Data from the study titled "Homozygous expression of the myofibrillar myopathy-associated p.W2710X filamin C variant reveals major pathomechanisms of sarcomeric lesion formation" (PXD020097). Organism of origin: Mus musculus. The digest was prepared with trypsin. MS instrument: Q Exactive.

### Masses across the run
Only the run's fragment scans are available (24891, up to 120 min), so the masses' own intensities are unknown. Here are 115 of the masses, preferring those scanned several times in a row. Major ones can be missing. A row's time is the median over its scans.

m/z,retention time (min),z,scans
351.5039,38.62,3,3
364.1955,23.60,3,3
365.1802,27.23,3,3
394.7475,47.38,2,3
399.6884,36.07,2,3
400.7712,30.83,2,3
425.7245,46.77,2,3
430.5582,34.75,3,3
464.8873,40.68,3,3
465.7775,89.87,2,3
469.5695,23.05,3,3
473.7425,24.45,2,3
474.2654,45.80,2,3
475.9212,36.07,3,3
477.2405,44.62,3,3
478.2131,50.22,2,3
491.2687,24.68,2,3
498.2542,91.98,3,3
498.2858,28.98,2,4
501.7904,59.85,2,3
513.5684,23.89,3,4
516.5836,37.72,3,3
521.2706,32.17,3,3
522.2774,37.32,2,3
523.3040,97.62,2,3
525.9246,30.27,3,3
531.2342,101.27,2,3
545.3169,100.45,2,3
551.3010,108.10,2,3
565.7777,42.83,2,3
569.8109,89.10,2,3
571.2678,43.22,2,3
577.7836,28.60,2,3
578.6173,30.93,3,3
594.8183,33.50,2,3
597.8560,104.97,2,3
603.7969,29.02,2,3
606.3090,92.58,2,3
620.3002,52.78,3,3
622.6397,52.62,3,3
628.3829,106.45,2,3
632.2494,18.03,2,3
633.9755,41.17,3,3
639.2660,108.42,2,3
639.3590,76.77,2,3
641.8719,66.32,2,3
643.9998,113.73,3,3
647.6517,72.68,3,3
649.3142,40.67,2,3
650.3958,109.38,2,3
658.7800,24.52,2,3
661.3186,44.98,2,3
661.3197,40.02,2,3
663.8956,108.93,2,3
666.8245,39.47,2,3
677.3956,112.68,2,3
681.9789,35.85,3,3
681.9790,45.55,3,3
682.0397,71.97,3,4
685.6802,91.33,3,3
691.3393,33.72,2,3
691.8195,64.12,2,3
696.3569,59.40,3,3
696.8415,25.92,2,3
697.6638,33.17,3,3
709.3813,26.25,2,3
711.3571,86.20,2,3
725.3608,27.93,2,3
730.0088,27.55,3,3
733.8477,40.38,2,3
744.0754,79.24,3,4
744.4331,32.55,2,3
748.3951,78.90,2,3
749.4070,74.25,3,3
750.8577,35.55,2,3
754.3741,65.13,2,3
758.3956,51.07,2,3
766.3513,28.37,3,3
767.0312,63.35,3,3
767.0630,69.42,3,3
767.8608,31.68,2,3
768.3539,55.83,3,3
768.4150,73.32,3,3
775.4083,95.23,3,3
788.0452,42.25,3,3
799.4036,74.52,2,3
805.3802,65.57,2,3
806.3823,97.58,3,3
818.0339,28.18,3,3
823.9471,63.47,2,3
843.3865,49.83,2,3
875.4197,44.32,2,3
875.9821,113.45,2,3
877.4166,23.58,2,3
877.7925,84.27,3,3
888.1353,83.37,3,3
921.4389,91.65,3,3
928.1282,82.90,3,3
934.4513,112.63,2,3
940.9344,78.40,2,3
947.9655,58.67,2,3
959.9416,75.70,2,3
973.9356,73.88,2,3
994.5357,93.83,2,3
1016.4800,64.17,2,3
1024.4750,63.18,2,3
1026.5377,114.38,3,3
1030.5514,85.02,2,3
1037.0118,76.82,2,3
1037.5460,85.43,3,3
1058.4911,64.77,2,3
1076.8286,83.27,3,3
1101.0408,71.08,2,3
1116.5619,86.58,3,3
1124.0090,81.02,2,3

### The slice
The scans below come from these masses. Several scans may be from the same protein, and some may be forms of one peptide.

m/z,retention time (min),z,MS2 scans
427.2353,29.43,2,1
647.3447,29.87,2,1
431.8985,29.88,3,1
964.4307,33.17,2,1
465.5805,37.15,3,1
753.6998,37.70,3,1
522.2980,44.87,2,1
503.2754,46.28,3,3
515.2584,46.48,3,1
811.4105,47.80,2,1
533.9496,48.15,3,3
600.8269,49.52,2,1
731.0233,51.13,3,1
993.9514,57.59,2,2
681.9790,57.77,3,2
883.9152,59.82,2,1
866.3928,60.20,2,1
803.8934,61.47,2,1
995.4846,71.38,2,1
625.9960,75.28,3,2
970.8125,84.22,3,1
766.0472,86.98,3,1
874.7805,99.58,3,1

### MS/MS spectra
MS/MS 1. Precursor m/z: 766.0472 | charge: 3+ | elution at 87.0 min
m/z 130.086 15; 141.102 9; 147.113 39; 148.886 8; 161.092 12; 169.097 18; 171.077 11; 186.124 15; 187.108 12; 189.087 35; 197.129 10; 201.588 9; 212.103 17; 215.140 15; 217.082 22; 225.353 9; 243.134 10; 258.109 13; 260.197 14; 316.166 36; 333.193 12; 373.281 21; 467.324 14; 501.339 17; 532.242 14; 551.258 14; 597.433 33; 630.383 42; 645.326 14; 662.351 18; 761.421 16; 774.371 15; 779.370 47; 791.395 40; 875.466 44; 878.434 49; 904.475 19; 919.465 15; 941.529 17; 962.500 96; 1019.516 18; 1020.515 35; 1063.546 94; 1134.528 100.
Peaks accounted for: 147.113 y1 +K | 260.197 y2 +I | 373.281 y3 +I | 501.339 y4 +Q | 630.383 y5 +E | 761.421 y6 +M | 875.466 y7 +N | 962.500 y8 +S | 1063.546 y9 +T | 217.082 b2 +SE | 662.351 b5 +FK(+57.02)L | 791.395 b6 +E | 904.475 b7 +L | 1134.528 b9 +DD | 130.086 y1-NH3 | 532.242 b4-NH3 | 645.326 b5-NH3 | 774.371 b6-NH3 | 189.087 a2 | 215.140 int LE-CO | 243.134 int LE | 258.109 int EQ | 333.193 int FK(+57.02)
Putative peptide: SEFK(+57.02)LELDDVTSNMEQIIK (0.40); alternatively (+57.02)-SEFKLELDDVTSNMEQIIK (0.30)
The site of the modification is ambiguous.

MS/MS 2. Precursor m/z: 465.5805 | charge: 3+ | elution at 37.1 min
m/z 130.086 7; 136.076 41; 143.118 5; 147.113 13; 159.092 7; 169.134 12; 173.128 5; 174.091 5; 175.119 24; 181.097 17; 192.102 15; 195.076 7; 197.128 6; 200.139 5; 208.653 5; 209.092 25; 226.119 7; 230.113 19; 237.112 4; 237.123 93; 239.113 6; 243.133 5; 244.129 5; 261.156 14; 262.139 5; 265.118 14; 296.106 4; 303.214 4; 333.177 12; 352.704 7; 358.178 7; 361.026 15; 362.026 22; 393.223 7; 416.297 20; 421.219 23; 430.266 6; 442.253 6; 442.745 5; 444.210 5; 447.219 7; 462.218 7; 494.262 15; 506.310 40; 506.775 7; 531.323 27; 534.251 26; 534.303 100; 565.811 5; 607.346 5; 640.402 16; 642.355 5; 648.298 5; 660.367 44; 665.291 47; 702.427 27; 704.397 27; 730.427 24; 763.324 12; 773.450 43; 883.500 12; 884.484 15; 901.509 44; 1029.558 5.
Peaks accounted for: 175.119 y1 +R | 303.214 y2 +K | 416.297 y3 +L | 208.653 y3++ | 531.323 y4 +D | 660.367 y5 +E | 773.450 y6 +L | 901.509 y7 +Q | 1029.558 y8 +Q | 565.811 y9++ +T | 265.118 b2 +TY | 200.139 y3-NH3++ | 642.355 y5-H2O | 883.500 y7-H2O | 884.484 y7-NH3 | 442.253 y7-H2O++ | 442.745 y7-NH3++ | 506.775 y8-NH3++ | 237.123 a2 | 136.076 Y immonium
Putative peptide: TYTQQLEDLKR (0.99)

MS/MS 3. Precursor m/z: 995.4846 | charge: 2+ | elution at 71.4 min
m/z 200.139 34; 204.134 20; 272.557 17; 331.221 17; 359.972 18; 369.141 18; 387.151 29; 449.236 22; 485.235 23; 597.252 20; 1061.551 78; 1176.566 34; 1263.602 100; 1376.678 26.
Peaks accounted for: 204.134 y2 +GK | 449.236 y5 +GST | 1061.551 y10 | 1176.566 y11 +D | 1263.602 y12 +S | 1376.678 y13 +I | 485.235 b4 | 597.252 b5-NH3 | 200.139 a2 | 369.141 int QEE-H2O | 387.151 int QEE
Putative peptide: NLQEEISDLT(+27.99)EQLGSTGK (0.30)

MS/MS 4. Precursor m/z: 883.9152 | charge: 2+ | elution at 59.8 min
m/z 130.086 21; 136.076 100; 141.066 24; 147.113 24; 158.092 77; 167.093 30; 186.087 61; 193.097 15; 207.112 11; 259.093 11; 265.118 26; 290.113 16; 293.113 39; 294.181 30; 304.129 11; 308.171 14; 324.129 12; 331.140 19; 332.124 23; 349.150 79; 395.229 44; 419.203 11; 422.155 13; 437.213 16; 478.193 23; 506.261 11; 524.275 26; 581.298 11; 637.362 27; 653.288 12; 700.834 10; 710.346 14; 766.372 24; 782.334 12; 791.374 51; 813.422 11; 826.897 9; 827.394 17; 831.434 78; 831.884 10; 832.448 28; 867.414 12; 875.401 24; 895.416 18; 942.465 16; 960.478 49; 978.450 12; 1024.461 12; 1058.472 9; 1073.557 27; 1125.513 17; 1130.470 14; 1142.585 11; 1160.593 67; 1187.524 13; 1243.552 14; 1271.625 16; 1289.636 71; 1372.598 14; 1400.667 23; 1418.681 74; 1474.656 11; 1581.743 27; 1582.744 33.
Peaks accounted for: 147.113 y1 +K | 294.181 y2 +F | 395.229 y3 +T | 524.275 y4 +E | 831.434 y6 +H(+57.02)L | 960.478 y7 +E | 1073.557 y8 +L | 1160.593 y9 +S | 1289.636 y10 +E | 1418.681 y11 +E | 1581.743 y12 +Y | 791.374 y12++ | 826.897 y13++ +A | 186.087 b2 +NA | 349.150 b3 +Y | 478.193 b4 +E | 1130.470 b9 | 1243.552 b10 +L | 1372.598 b11 +E | 130.086 y1-NH3 | 506.261 y4-H2O | 813.422 y6-H2O | 942.465 y7-H2O | 1142.585 y9-H2O | 1271.625 y10-H2O | 1400.667 y11-H2O | 700.834 y11-H2O++ | 331.140 b3-H2O | 332.124 b3-NH3 | 158.092 a2 | 875.401 p-NH3++ | 259.093 int EE | 265.118 int YE-CO | 293.113 int YE | 308.171 int H(+57.02)L | 324.129 int EH(+57.02) | 419.203 int LEH(+57.02)-H2O | 422.155 int YEE | 437.213 int LEH(+57.02) | 136.076 Y immonium | 827.394 y13++ M+1 | 1582.744 y12 M+1
Putative peptide: NAYEESLEH(+57.02)LETFK (0.90)

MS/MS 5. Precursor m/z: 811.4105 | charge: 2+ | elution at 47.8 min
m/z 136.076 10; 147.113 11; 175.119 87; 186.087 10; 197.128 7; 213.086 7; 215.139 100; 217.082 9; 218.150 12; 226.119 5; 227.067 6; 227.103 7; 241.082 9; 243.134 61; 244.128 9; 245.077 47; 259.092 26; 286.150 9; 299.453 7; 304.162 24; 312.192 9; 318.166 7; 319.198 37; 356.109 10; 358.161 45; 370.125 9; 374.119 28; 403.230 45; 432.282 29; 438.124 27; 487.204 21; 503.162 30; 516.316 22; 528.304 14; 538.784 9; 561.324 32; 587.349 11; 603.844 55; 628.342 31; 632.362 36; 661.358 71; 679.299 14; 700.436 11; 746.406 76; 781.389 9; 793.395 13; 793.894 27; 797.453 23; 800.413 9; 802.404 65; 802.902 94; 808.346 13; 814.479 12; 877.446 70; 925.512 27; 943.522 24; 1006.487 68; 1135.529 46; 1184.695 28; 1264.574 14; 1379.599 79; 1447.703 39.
Peaks accounted for: 175.119 y1 +R | 304.162 y2 +E | 403.230 y3 +V | 516.316 y4 +I | 587.349 y5 +A | 700.436 y6 +I | 814.479 y7 +N | 943.522 y8 +E | 1184.695 y10 +LK | 186.087 b2 +AN | 438.124 b4 +D(+21.98)D | 679.299 b6 +LK | 808.346 b7 +E | 1447.703 b13 | 286.150 y2-H2O | 797.453 y7-NH3 | 925.512 y8-H2O | 802.404 p-H2O++ | 802.902 p-NH3++
Putative peptide: ANDDLKENIAIVER with a sodium ion in place of a proton (+21.982 Da); the site is not settled (0.90)

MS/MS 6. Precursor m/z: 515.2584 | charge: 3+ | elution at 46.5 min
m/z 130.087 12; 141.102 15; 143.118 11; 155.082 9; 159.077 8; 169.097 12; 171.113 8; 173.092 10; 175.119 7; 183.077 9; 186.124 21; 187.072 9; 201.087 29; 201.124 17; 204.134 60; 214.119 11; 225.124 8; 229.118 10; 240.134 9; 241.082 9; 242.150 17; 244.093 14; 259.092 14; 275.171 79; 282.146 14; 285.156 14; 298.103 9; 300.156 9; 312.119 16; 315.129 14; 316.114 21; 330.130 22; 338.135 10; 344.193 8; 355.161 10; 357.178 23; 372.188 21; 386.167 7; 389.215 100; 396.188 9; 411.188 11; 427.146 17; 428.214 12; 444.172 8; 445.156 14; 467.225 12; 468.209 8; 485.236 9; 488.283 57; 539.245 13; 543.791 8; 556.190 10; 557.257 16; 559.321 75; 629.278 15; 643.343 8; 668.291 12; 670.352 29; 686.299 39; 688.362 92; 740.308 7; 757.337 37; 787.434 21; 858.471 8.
Peaks accounted for: no assignments
Putative peptide: no peptide assigned

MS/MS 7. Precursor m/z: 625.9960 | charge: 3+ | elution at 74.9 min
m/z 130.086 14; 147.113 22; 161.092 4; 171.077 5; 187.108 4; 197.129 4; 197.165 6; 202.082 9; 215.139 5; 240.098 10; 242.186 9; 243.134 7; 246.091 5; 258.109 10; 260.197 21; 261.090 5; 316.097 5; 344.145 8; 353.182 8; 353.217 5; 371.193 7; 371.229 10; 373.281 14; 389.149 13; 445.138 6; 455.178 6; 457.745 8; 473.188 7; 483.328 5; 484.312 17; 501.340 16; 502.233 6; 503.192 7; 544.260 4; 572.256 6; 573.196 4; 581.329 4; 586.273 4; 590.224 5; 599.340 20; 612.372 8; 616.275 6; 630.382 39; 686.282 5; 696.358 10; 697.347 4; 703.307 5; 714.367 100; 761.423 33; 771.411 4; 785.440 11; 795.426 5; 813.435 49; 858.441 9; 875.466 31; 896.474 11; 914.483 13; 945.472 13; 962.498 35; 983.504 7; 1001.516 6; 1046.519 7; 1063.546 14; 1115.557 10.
Peaks accounted for: 147.113 y1 +K | 260.197 y2 +I | 373.281 y3 +I | 501.340 y4 +Q | 630.382 y5 +E | 761.423 y6 +M | 875.466 y7 +N | 962.498 y8 +S | 1063.546 y9 +T | 242.186 b2 +KL | 371.229 b3 +E | 484.312 b4 +L | 599.340 b5 +D | 714.367 b6 +D | 813.435 b7 +V | 914.483 b8 +T | 457.745 b8++ | 1001.516 b9 +S | 1115.557 b10 +N | 130.086 y1-NH3 | 483.328 y4-H2O | 612.372 y5-H2O | 858.441 y7-NH3 | 945.472 y8-NH3 | 1046.519 y9-NH3 | 353.217 b3-H2O | 581.329 b5-H2O | 696.358 b6-H2O | 697.347 b6-NH3 | 795.426 b7-H2O | 896.474 b8-H2O | 983.504 b9-H2O | 785.440 a7 | 202.082 int SN | 215.139 int LE-CO | 240.098 int EQ-H2O | 243.134 int LE | 246.091 int NM | 258.109 int EQ | 261.090 int ME | 344.145 int LDD | 353.182 int EQI-H2O | 371.193 int EQI | 389.149 int MEQ | 473.188 int ELDD | 502.233 int MEQI | 503.192 int NMEQ
Putative peptide: KLELDDVTSNMEQIIK (0.99)

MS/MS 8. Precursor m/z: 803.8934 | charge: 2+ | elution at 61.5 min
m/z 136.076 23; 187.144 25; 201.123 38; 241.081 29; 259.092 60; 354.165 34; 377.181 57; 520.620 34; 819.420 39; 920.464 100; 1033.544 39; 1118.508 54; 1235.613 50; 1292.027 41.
Peaks accounted for: 819.420 y8 | 920.464 y9 +T | 1033.544 y10 +L | 1235.613 y12 +SD | 259.092 b2 +EE | 241.081 b2-H2O | 354.165 b3-H2O | 201.123 int IS
Putative peptide: EEISDLTEQLGSTGK (0.90)

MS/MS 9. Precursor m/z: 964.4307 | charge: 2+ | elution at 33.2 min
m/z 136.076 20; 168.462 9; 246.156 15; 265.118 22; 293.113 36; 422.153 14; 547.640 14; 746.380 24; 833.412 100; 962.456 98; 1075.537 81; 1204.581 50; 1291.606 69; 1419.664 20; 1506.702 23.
Peaks accounted for: 246.156 y2 +AR | 746.380 y6 | 833.412 y7 +S | 962.456 y8 +E | 1075.537 y9 +L | 1204.581 y10 +E | 1291.606 y11 +S | 1419.664 y12 +Q | 1506.702 y13 +S | 293.113 b2 +YE | 422.153 b3 +E | 265.118 a2 | 136.076 Y immonium
Putative peptide: YEESQSELESSQK(+27.99)EAR (0.90)

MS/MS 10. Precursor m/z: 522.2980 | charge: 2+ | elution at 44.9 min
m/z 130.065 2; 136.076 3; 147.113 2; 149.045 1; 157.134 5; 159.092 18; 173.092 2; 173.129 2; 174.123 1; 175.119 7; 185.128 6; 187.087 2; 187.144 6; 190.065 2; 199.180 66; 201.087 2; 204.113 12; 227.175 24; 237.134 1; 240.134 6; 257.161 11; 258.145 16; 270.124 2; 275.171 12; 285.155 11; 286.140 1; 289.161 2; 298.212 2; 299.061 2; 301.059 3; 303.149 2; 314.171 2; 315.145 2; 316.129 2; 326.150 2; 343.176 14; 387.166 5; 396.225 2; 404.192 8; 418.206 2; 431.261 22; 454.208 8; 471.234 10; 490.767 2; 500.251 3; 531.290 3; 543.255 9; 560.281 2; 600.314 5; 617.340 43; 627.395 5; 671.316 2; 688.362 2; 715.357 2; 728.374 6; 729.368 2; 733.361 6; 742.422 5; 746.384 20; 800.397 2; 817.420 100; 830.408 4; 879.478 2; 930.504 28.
Peaks accounted for: 147.113 y1 +K | 275.171 y2 +Q | 431.261 y3 +K(+27.99) | 617.340 y4 +W | 746.384 y5 +E | 817.420 y6 +A | 930.504 y7 +L | 227.175 b2 +IL | 298.212 b3 +A | 257.161 y2-H2O | 258.145 y2-NH3 | 600.314 y4-NH3 | 728.374 y5-H2O | 800.397 y6-NH3 | 879.478 b7-H2O | 199.180 a2 | 157.134 int LA-CO | 173.092 int AE-CO | 185.128 int LA | 201.087 int AE | 285.155 int K(+27.99)Q | 314.171 int LAE | 316.129 int EW | 343.176 int WK(+27.99) | 387.166 int AEW | 471.234 int WK(+27.99)Q | 500.251 int LAEW | 543.255 int AEWK(+27.99) | 159.092 W immonium
Putative peptide: ILAEWK(+27.99)QK (0.90)

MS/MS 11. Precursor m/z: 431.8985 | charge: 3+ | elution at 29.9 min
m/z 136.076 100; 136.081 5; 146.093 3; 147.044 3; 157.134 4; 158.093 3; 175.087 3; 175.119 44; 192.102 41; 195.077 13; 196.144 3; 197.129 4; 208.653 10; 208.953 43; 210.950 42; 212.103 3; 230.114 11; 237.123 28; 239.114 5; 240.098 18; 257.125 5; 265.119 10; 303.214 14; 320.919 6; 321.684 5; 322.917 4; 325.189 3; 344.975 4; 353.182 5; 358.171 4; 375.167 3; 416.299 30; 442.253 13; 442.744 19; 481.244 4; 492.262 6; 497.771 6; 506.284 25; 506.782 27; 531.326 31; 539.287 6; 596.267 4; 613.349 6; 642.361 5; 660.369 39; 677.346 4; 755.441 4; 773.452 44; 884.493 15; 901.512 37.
Compared with scan 2, this peptide measures about 101.05 Da lighter. Recurring here: scan 2's y1, y2, y3, y3++, y4, y5, y6 and y7.
Peaks accounted for: 175.119 y1 +R | 303.214 y2 +K | 416.299 y3 +L | 208.653 y3++ | 531.326 y4 +D | 660.369 y5 +E | 773.452 y6 +L | 901.512 y7 +Q | 265.119 b2 +YT | 158.093 y1-NH3 | 642.361 y5-H2O | 321.684 y5-H2O++ | 755.441 y6-H2O | 442.253 y7-H2O++ | 442.744 y7-NH3++ | 506.284 y8-H2O++ | 375.167 b3-H2O | 237.123 a2 | 212.103 int TQ-H2O | 230.114 int TQ | 257.125 int QQ | 358.171 int TQQ | 136.076 Y immonium | 506.782 y8-H2O++ M+1
Putative peptide: YTQQLEDLKR (0.99)

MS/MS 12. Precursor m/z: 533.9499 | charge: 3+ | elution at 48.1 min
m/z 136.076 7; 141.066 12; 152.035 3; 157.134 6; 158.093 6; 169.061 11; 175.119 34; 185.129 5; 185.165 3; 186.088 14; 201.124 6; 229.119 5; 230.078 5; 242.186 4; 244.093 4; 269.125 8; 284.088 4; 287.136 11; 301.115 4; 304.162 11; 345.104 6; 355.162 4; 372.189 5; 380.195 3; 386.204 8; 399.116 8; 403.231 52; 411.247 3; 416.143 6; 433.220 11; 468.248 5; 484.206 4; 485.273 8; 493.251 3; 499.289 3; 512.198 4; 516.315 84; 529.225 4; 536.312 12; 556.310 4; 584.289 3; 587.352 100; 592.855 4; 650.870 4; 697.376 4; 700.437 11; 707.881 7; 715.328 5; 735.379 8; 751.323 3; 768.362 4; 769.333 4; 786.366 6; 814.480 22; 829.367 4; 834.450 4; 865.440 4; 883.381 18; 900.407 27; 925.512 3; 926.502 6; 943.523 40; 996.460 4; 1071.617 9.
Compared with scan 5, this peptide measures about 21.98 Da lighter. The peaks in common include that scan's y1, y2, y3, y4, y5, y6, y7 and y8. Moved by the same mass: scan 5's b4 to 416.143, b7 to 786.366.
Peaks accounted for: 175.119 y1 +R | 304.162 y2 +E | 403.231 y3 +V | 516.315 y4 +I | 587.352 y5 +A | 700.437 y6 +I | 814.480 y7 +N | 943.523 y8 +E | 1071.617 y9 +K | 536.312 y9++ | 592.855 y10++ +L | 707.881 y12++ +DD | 186.088 b2 +AN | 301.115 b3 +D | 416.143 b4 +D | 529.225 b5 +L | 786.366 b7 +KE | 900.407 b8 +N | 287.136 y2-NH3 | 386.204 y3-NH3 | 499.289 y4-NH3 | 925.512 y8-H2O | 926.502 y8-NH3 | 169.061 b2-NH3 | 284.088 b3-NH3 | 399.116 b4-NH3 | 512.198 b5-NH3 | 769.333 b7-NH3 | 883.381 b8-NH3 | 996.460 b9-NH3 | 158.093 a2 | 157.134 int IA-CO | 185.129 int IA | 201.124 int DL-CO | 229.119 int DL | 230.078 int ND | 242.186 int LK | 244.093 int EN | 345.104 int NDD | 372.189 int KEN | 485.273 int LKEN
Putative peptide: ANDDLKENIAIVER (0.99)

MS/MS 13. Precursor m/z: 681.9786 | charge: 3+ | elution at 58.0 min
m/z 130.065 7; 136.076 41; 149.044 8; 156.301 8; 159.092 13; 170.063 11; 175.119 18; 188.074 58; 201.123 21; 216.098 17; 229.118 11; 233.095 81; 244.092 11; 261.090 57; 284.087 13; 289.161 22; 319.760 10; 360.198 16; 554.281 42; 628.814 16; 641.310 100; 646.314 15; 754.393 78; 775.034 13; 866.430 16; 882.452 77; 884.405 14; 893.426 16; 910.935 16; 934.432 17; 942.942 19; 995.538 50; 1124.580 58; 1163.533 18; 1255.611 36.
Peaks accounted for: 175.119 y1 +R | 289.161 y2 +N | 360.198 y3 +A | 554.281 y4 +H(+57.02) | 641.310 y5 +S | 754.393 y6 +L | 882.452 y7 +Q | 995.538 y8 +I | 1124.580 y9 +E | 1255.611 y10 +M | 261.090 b2 +ME | 233.095 a2 | 201.123 int LS | 216.098 int NE-CO | 229.118 int DL | 244.092 int NE
Putative peptide: MEGDLNEMEIQLSH(+57.02)ANR (0.75)

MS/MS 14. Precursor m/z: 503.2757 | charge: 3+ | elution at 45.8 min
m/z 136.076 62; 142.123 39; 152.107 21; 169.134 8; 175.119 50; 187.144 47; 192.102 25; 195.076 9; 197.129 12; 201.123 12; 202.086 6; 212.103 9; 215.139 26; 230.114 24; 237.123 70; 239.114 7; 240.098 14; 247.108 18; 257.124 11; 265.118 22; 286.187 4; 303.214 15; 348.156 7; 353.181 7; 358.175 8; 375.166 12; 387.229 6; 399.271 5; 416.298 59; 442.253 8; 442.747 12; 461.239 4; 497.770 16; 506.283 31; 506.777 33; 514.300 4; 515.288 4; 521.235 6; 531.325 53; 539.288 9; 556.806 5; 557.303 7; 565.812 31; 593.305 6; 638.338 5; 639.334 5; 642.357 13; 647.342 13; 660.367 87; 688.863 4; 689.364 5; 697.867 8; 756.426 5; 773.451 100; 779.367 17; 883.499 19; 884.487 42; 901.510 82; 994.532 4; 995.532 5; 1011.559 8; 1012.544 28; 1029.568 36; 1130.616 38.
Against scan 2, this peptide measures about 113.09 Da heavier. Shared peaks include that scan's y2, y3, y4, y5, y6, y7, y8 and y9++.
Peaks accounted for: 175.119 y1 +R | 303.214 y2 +K | 416.298 y3 +L | 531.325 y4 +D | 660.367 y5 +E | 773.451 y6 +L | 387.229 y6++ | 901.510 y7 +Q | 1029.568 y8 +Q | 515.288 y8++ | 1130.616 y9 +T | 565.812 y9++ | 647.342 y10++ +Y | 697.867 y11++ +T | 215.139 b2 +LT | 286.187 y2-NH3 | 399.271 y3-NH3 | 514.300 y4-NH3 | 642.357 y5-H2O | 756.426 y6-NH3 | 883.499 y7-H2O | 884.487 y7-NH3 | 442.253 y7-H2O++ | 442.747 y7-NH3++ | 1011.559 y8-H2O | 1012.544 y8-NH3 | 506.283 y8-H2O++ | 506.777 y8-NH3++ | 556.806 y9-H2O++ | 557.303 y9-NH3++ | 638.338 y10-H2O++ | 688.863 y11-H2O++ | 197.129 b2-H2O | 461.239 b4-H2O | 187.144 a2 | 212.103 int TQ-H2O | 230.114 int TQ | 237.123 int TY-CO | 247.108 int TY-H2O | 257.124 int QQ | 265.118 int TY | 358.175 int TQQ | 521.235 int YTQQ | 136.076 Y immonium | 689.364 y11-H2O++ M+1
Putative peptide: LTYTQQLEDLKR (0.99)

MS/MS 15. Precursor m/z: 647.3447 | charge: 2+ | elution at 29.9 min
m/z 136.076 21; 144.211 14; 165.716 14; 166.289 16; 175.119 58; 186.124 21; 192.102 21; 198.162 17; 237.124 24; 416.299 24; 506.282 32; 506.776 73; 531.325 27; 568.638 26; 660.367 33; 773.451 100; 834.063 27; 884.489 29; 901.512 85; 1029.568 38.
Same neutral mass as scan 11, in a different charge state and at about the same time. Recurring here: that scan's y1, y3, y4, y5, y6 and y7.
Peaks accounted for: 175.119 y1 +R | 416.299 y3 +LK | 531.325 y4 +D | 660.367 y5 +E | 773.451 y6 +L | 901.512 y7 +Q | 1029.568 y8 +Q | 884.489 y7-NH3 | 506.282 y8-H2O++ | 506.776 y8-NH3++ | 237.124 a2 | 136.076 Y immonium
Putative peptide: YTQQLEDLKR (0.99)

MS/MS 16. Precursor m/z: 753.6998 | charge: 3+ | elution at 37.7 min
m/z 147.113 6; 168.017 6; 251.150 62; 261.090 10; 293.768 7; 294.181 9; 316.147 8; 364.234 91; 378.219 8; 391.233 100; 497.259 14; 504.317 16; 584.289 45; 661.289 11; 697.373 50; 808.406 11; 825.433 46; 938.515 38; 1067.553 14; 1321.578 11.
Peaks accounted for: 497.259 y4 | 584.289 y5 +S | 697.373 y6 +L | 825.433 y7 +Q | 938.515 y8 +I | 1067.553 y9 +E | 1321.578 b11 | 661.289 b11++ | 808.406 y7-NH3 | 261.090 int EM
Putative peptide: KKM(+15.99)EGDLNEMEIQLSHANR (0.75); alternatively KKMEGDLNEM(+15.99)EIQLSHANR (0.15)
The site of the modification is ambiguous.

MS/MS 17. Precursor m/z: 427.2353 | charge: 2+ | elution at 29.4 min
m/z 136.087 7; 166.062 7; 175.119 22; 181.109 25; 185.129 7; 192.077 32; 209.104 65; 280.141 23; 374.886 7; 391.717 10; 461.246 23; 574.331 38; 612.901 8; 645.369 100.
Peaks accounted for: 175.119 y1 +R | 461.246 y4 +QSA | 574.331 y5 +L | 645.369 y6 +A | 391.717 y7++ +H | 209.104 b2 +AH | 280.141 b3 +A | 181.109 a2 | 185.129 int AL
Putative peptide: AHALQSAR (0.99)

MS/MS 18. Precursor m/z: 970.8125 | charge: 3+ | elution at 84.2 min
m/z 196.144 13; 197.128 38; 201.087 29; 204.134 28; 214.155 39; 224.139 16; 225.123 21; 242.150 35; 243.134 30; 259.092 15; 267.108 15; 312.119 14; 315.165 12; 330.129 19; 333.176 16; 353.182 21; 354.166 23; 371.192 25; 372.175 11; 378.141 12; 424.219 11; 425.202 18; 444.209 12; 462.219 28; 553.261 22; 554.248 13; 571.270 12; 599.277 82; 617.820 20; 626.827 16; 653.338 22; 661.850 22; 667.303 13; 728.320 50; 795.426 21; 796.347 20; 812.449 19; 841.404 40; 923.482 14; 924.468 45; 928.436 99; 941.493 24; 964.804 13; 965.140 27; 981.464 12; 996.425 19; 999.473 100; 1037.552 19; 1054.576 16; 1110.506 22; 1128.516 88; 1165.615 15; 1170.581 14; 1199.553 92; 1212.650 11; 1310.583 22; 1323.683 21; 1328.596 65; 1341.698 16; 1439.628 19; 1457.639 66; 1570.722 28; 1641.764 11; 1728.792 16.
Peaks accounted for: 204.134 y2 +GK | 333.176 y3 +E | 462.219 y4 +E | 599.277 y5 +H | 728.320 y6 +E | 841.404 y7 +L | 928.436 y8 +S | 999.473 y9 +A | 1128.516 y10 +E | 1199.553 y11 +A | 1328.596 y12 +E | 1457.639 y13 +E | 1570.722 y14 +L | 1641.764 y15 +A | 1728.792 y16 +S | 1170.581 y21++ | 242.150 b2 +QL | 371.192 b3 +E | 571.270 b5 +AE | 812.449 b7 +KL | 941.493 b8 +E | 1054.576 b9 +L | 315.165 y3-H2O | 444.209 y4-H2O | 981.464 y9-H2O | 1110.506 y10-H2O | 1310.583 y12-H2O | 1439.628 y13-H2O | 224.139 b2-H2O | 225.123 b2-NH3 | 353.182 b3-H2O | 354.166 b3-NH3 | 424.219 b4-H2O | 425.202 b4-NH3 | 553.261 b5-H2O | 554.248 b5-NH3 | 795.426 b7-NH3 | 923.482 b8-H2O | 924.468 b8-NH3 | 1037.552 b9-NH3 | 1165.615 b10-NH3 | 626.827 b11-NH3++ | 1323.683 b12-NH3 | 661.850 b12-H2O++ | 214.155 a2 | 964.804 p-H2O+++ | 965.140 p-NH3+++ | 201.087 int EA | 243.134 int LE | 259.092 int EE | 267.108 int EH | 312.119 int EAE-H2O | 330.129 int EAE | 372.175 int LEE
Putative peptide: QLEAEKLELQSALEEAEASLEHEEGK (0.99)

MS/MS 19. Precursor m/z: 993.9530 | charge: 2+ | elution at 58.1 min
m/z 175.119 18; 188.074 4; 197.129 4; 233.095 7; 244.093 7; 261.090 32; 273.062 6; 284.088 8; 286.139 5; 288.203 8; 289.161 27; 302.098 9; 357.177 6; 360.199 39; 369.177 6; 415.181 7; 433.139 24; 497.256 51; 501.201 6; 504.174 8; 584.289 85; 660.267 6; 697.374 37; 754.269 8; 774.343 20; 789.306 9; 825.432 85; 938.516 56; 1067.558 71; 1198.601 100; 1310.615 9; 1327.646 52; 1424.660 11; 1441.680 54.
Peaks accounted for: 175.119 y1 +R | 289.161 y2 +N | 360.199 y3 +A | 497.256 y4 +H | 584.289 y5 +S | 697.374 y6 +L | 825.432 y7 +Q | 938.516 y8 +I | 1067.558 y9 +E | 1198.601 y10 +M | 1327.646 y11 +E | 1441.680 y12 +N | 261.090 b2 +ME | 433.139 b4 +GD | 660.267 b6 +LN | 789.306 b7 +E | 1310.615 y11-NH3 | 1424.660 y12-NH3 | 233.095 a2 | 244.093 int NE | 284.088 int EGD-H2O | 286.139 int GDL | 302.098 int EGD | 357.177 int LNE | 415.181 int EGDL | 504.174 int NEME
Putative peptide: MEGDLNEMEIQLSHANR (0.99)

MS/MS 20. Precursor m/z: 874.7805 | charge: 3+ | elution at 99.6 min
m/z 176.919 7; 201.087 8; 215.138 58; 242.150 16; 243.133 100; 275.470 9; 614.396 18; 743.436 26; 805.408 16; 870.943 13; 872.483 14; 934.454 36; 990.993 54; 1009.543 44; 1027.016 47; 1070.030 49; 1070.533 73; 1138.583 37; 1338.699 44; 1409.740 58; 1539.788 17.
Peaks accounted for: 614.396 y5 | 743.436 y6 +E | 872.483 y7 +E | 1009.543 y8 +H | 1138.583 y9 +E | 1338.699 y11 +SL | 1409.740 y12 +A | 805.408 y14++ +AE | 934.454 y16++ +EE | 990.993 y17++ +L | 1070.030 y19++ +SA | 243.133 b2 +LE | 215.138 a2 | 201.087 int EA | 242.150 int LQ | 1070.533 y19++ M+1
Putative peptide: LELQSALEEAEASLEHEEGK(+27.99)ILR (0.90)

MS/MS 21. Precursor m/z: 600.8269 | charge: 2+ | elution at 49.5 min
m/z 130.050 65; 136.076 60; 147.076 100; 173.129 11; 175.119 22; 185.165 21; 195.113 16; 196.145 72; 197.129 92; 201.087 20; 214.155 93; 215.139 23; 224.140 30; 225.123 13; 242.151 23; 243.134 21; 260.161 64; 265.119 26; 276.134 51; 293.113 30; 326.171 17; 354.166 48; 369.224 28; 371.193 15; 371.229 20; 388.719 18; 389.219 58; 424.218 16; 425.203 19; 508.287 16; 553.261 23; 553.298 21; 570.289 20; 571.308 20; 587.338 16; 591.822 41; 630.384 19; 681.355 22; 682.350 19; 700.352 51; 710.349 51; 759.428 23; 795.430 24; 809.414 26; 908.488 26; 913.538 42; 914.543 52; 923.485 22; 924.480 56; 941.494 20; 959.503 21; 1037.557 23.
Against scan 18, this peptide measures about 1709.78 Da lighter. Recurring here: that scan's b2, b3 and b8.
Peaks accounted for: 147.076 y1 +Q | 260.161 y2 +L | 630.384 y5 +KLE | 759.428 y6 +E | 959.503 y8 +EA | 242.151 b2 +QL | 371.193 b3 +E | 941.494 b8 | 130.050 y1-NH3 | 243.134 y2-NH3 | 224.140 b2-H2O | 225.123 b2-NH3 | 354.166 b3-NH3 | 424.218 b4-H2O | 425.203 b4-NH3 | 553.261 b5-H2O | 681.355 b6-H2O | 795.430 b7-NH3 | 923.485 b8-H2O | 1037.557 b9-NH3 | 214.155 a2 | 591.822 p-H2O++ | 201.087 int EA | 371.229 int EKL
Putative peptide: QLEAEKLELQ (0.99)

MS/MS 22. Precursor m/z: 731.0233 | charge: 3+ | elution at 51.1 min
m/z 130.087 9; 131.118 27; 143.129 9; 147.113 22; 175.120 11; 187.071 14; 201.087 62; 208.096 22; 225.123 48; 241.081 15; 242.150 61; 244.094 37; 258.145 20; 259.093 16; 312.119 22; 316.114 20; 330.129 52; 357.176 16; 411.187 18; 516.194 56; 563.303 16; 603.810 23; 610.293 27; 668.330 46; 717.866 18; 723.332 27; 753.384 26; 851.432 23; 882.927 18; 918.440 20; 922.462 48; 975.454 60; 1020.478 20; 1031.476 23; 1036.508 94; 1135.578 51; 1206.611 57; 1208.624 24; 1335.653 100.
Peaks accounted for: 147.113 y1 +K | 563.303 y5 | 723.332 y6 +C(+57.02) | 851.432 y7 +K | 922.462 y8 +A | 1036.508 y9 +N | 1135.578 y10 +V | 1206.611 y11 +A | 603.810 y11++ | 1335.653 y12 +E | 668.330 y12++ | 717.866 y13++ +V | 753.384 y14++ +A | 975.454 y18++ | 242.150 b2 +LQ | 357.176 b3 +D | 130.087 y1-NH3 | 258.145 y2-H2O | 225.123 b2-NH3 | 411.187 b4-NH3 | 187.071 int DA | 201.087 int AE | 241.081 int EE-H2O | 244.094 int QD | 259.093 int EE | 312.119 int AEE-H2O | 316.114 int DAE | 330.129 int AEE
Putative peptide: LQDAEEAVEAVNAKC(+57.02)SSLEK (0.99)

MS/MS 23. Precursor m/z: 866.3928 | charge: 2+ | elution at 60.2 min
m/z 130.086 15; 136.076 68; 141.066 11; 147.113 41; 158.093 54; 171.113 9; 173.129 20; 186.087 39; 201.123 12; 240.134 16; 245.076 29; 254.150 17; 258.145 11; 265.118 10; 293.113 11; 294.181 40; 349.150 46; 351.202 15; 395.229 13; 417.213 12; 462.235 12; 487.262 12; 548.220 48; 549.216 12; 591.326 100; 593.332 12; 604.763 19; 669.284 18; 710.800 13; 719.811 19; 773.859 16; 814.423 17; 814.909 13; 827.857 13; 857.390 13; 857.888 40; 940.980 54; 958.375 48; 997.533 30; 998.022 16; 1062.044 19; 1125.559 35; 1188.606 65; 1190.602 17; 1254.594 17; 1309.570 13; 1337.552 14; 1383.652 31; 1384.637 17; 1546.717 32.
Against scan 4, this peptide measures about 35.04 Da lighter. Shared peaks include scan 4's b2, b3, y1, y2 and y3. Shifted by that mass: scan 4's b11 to 1337.552, y9 to 1125.559, y10 to 1254.594, y11 to 1383.652, y12 to 1546.717.
Peaks accounted for: 147.113 y1 +K | 294.181 y2 +F | 395.229 y3 +T | 1125.559 y9 | 1254.594 y10 +E | 1383.652 y11 +E | 1546.717 y12 +Y | 773.859 y12++ | 186.087 b2 +NA | 349.150 b3 +Y | 958.375 b8 | 548.220 b9++ +H | 604.763 b10++ +L | 1337.552 b11 +E | 669.284 b11++ | 719.811 b12++ +T | 130.086 y1-NH3 | 710.800 b12-H2O++ | 158.093 a2 | 1309.570 a11 | 857.390 p-H2O++ | 857.888 p-NH3++ | 173.129 int SL-CO | 201.123 int SL | 265.118 int LE(+21.98) | 293.113 int YE | 136.076 Y immonium
Putative peptide: NAYEESLEHLETFK, carrying a sodium ion in place of a proton (+21.982 Da) at an undetermined site (0.90)

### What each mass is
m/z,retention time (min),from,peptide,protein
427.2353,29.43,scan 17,AHALQSAR,Myh7 (or a close relative)
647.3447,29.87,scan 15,YTQQLEDLKR,Myh7
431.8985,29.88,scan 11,YTQQLEDLKR,Myh7
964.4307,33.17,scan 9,YEESQSELESSQK(+27.99)EAR,Myh7 (or a close relative)
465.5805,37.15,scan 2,TYTQQLEDLKR,Myh7
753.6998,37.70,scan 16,KKM(+15.99)EGDLNEMEIQLSHANR (site uncertain),Myh7
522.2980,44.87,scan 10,ILAEWK(+27.99)QK,Myh7 (or a close relative)
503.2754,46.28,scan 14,LTYTQQLEDLKR,Myh7
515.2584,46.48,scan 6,unassigned,-
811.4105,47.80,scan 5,ANDDLKENIAIVER + a sodium ion in place of a proton (+21.982 Da) (site open),Myh7 (or a close relative)
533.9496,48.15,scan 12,ANDDLKENIAIVER,Myh7 (or a close relative)
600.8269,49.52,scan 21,QLEAEKLELQ,Myh7
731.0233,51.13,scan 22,LQDAEEAVEAVNAKC(+57.02)SSLEK,Myh7 (or a close relative)
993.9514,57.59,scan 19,MEGDLNEMEIQLSHANR,Myh7
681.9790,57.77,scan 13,MEGDLNEMEIQLSH(+57.02)ANR (uncertain),"Myh7, if the peptide is right"
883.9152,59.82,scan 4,NAYEESLEH(+57.02)LETFK,Myh7 (or a close relative)
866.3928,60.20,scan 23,"NAYEESLEHLETFK and a sodium ion in place of a proton (+21.982 Da), position not fixed by the fragments",Myh7 (or a close relative)
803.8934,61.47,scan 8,EEISDLTEQLGSTGK,Myh7
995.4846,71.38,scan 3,NLQEEISDLT(+27.99)EQLGSTGK (only a guess),"Myh7, if the peptide is right"
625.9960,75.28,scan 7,KLELDDVTSNMEQIIK,Myh7 (or a close relative)
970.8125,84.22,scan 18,QLEAEKLELQSALEEAEASLEHEEGK,Myh7
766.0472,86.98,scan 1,SEFK(+57.02)LELDDVTSNMEQIIK (only a guess),"Myh7 (or a close relative), if the peptide is right"
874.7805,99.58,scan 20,LELQSALEEAEASLEHEEGK(+27.99)ILR,Myh7 (or a close relative)

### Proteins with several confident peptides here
- Scans 2, 4, 5, 7, 8, 9, 10, 11, 12, 14, 15, 16, 17, 18, 19, 20, 21, 22 and 23: 16 peptides of Myosin-7 (Myh7, Q91Z83). These scans cover residues 1225-1240, 1306-1317, 1330-1337, 1397-1416, 1452-1475, 1486-1499, 1507-1521, 1532-1560, 1616-1634 and 1663-1676 of its 1935 residues. 8 of the peptides could also come from a close relative. Scans 1, 3 and 13 may belong here too.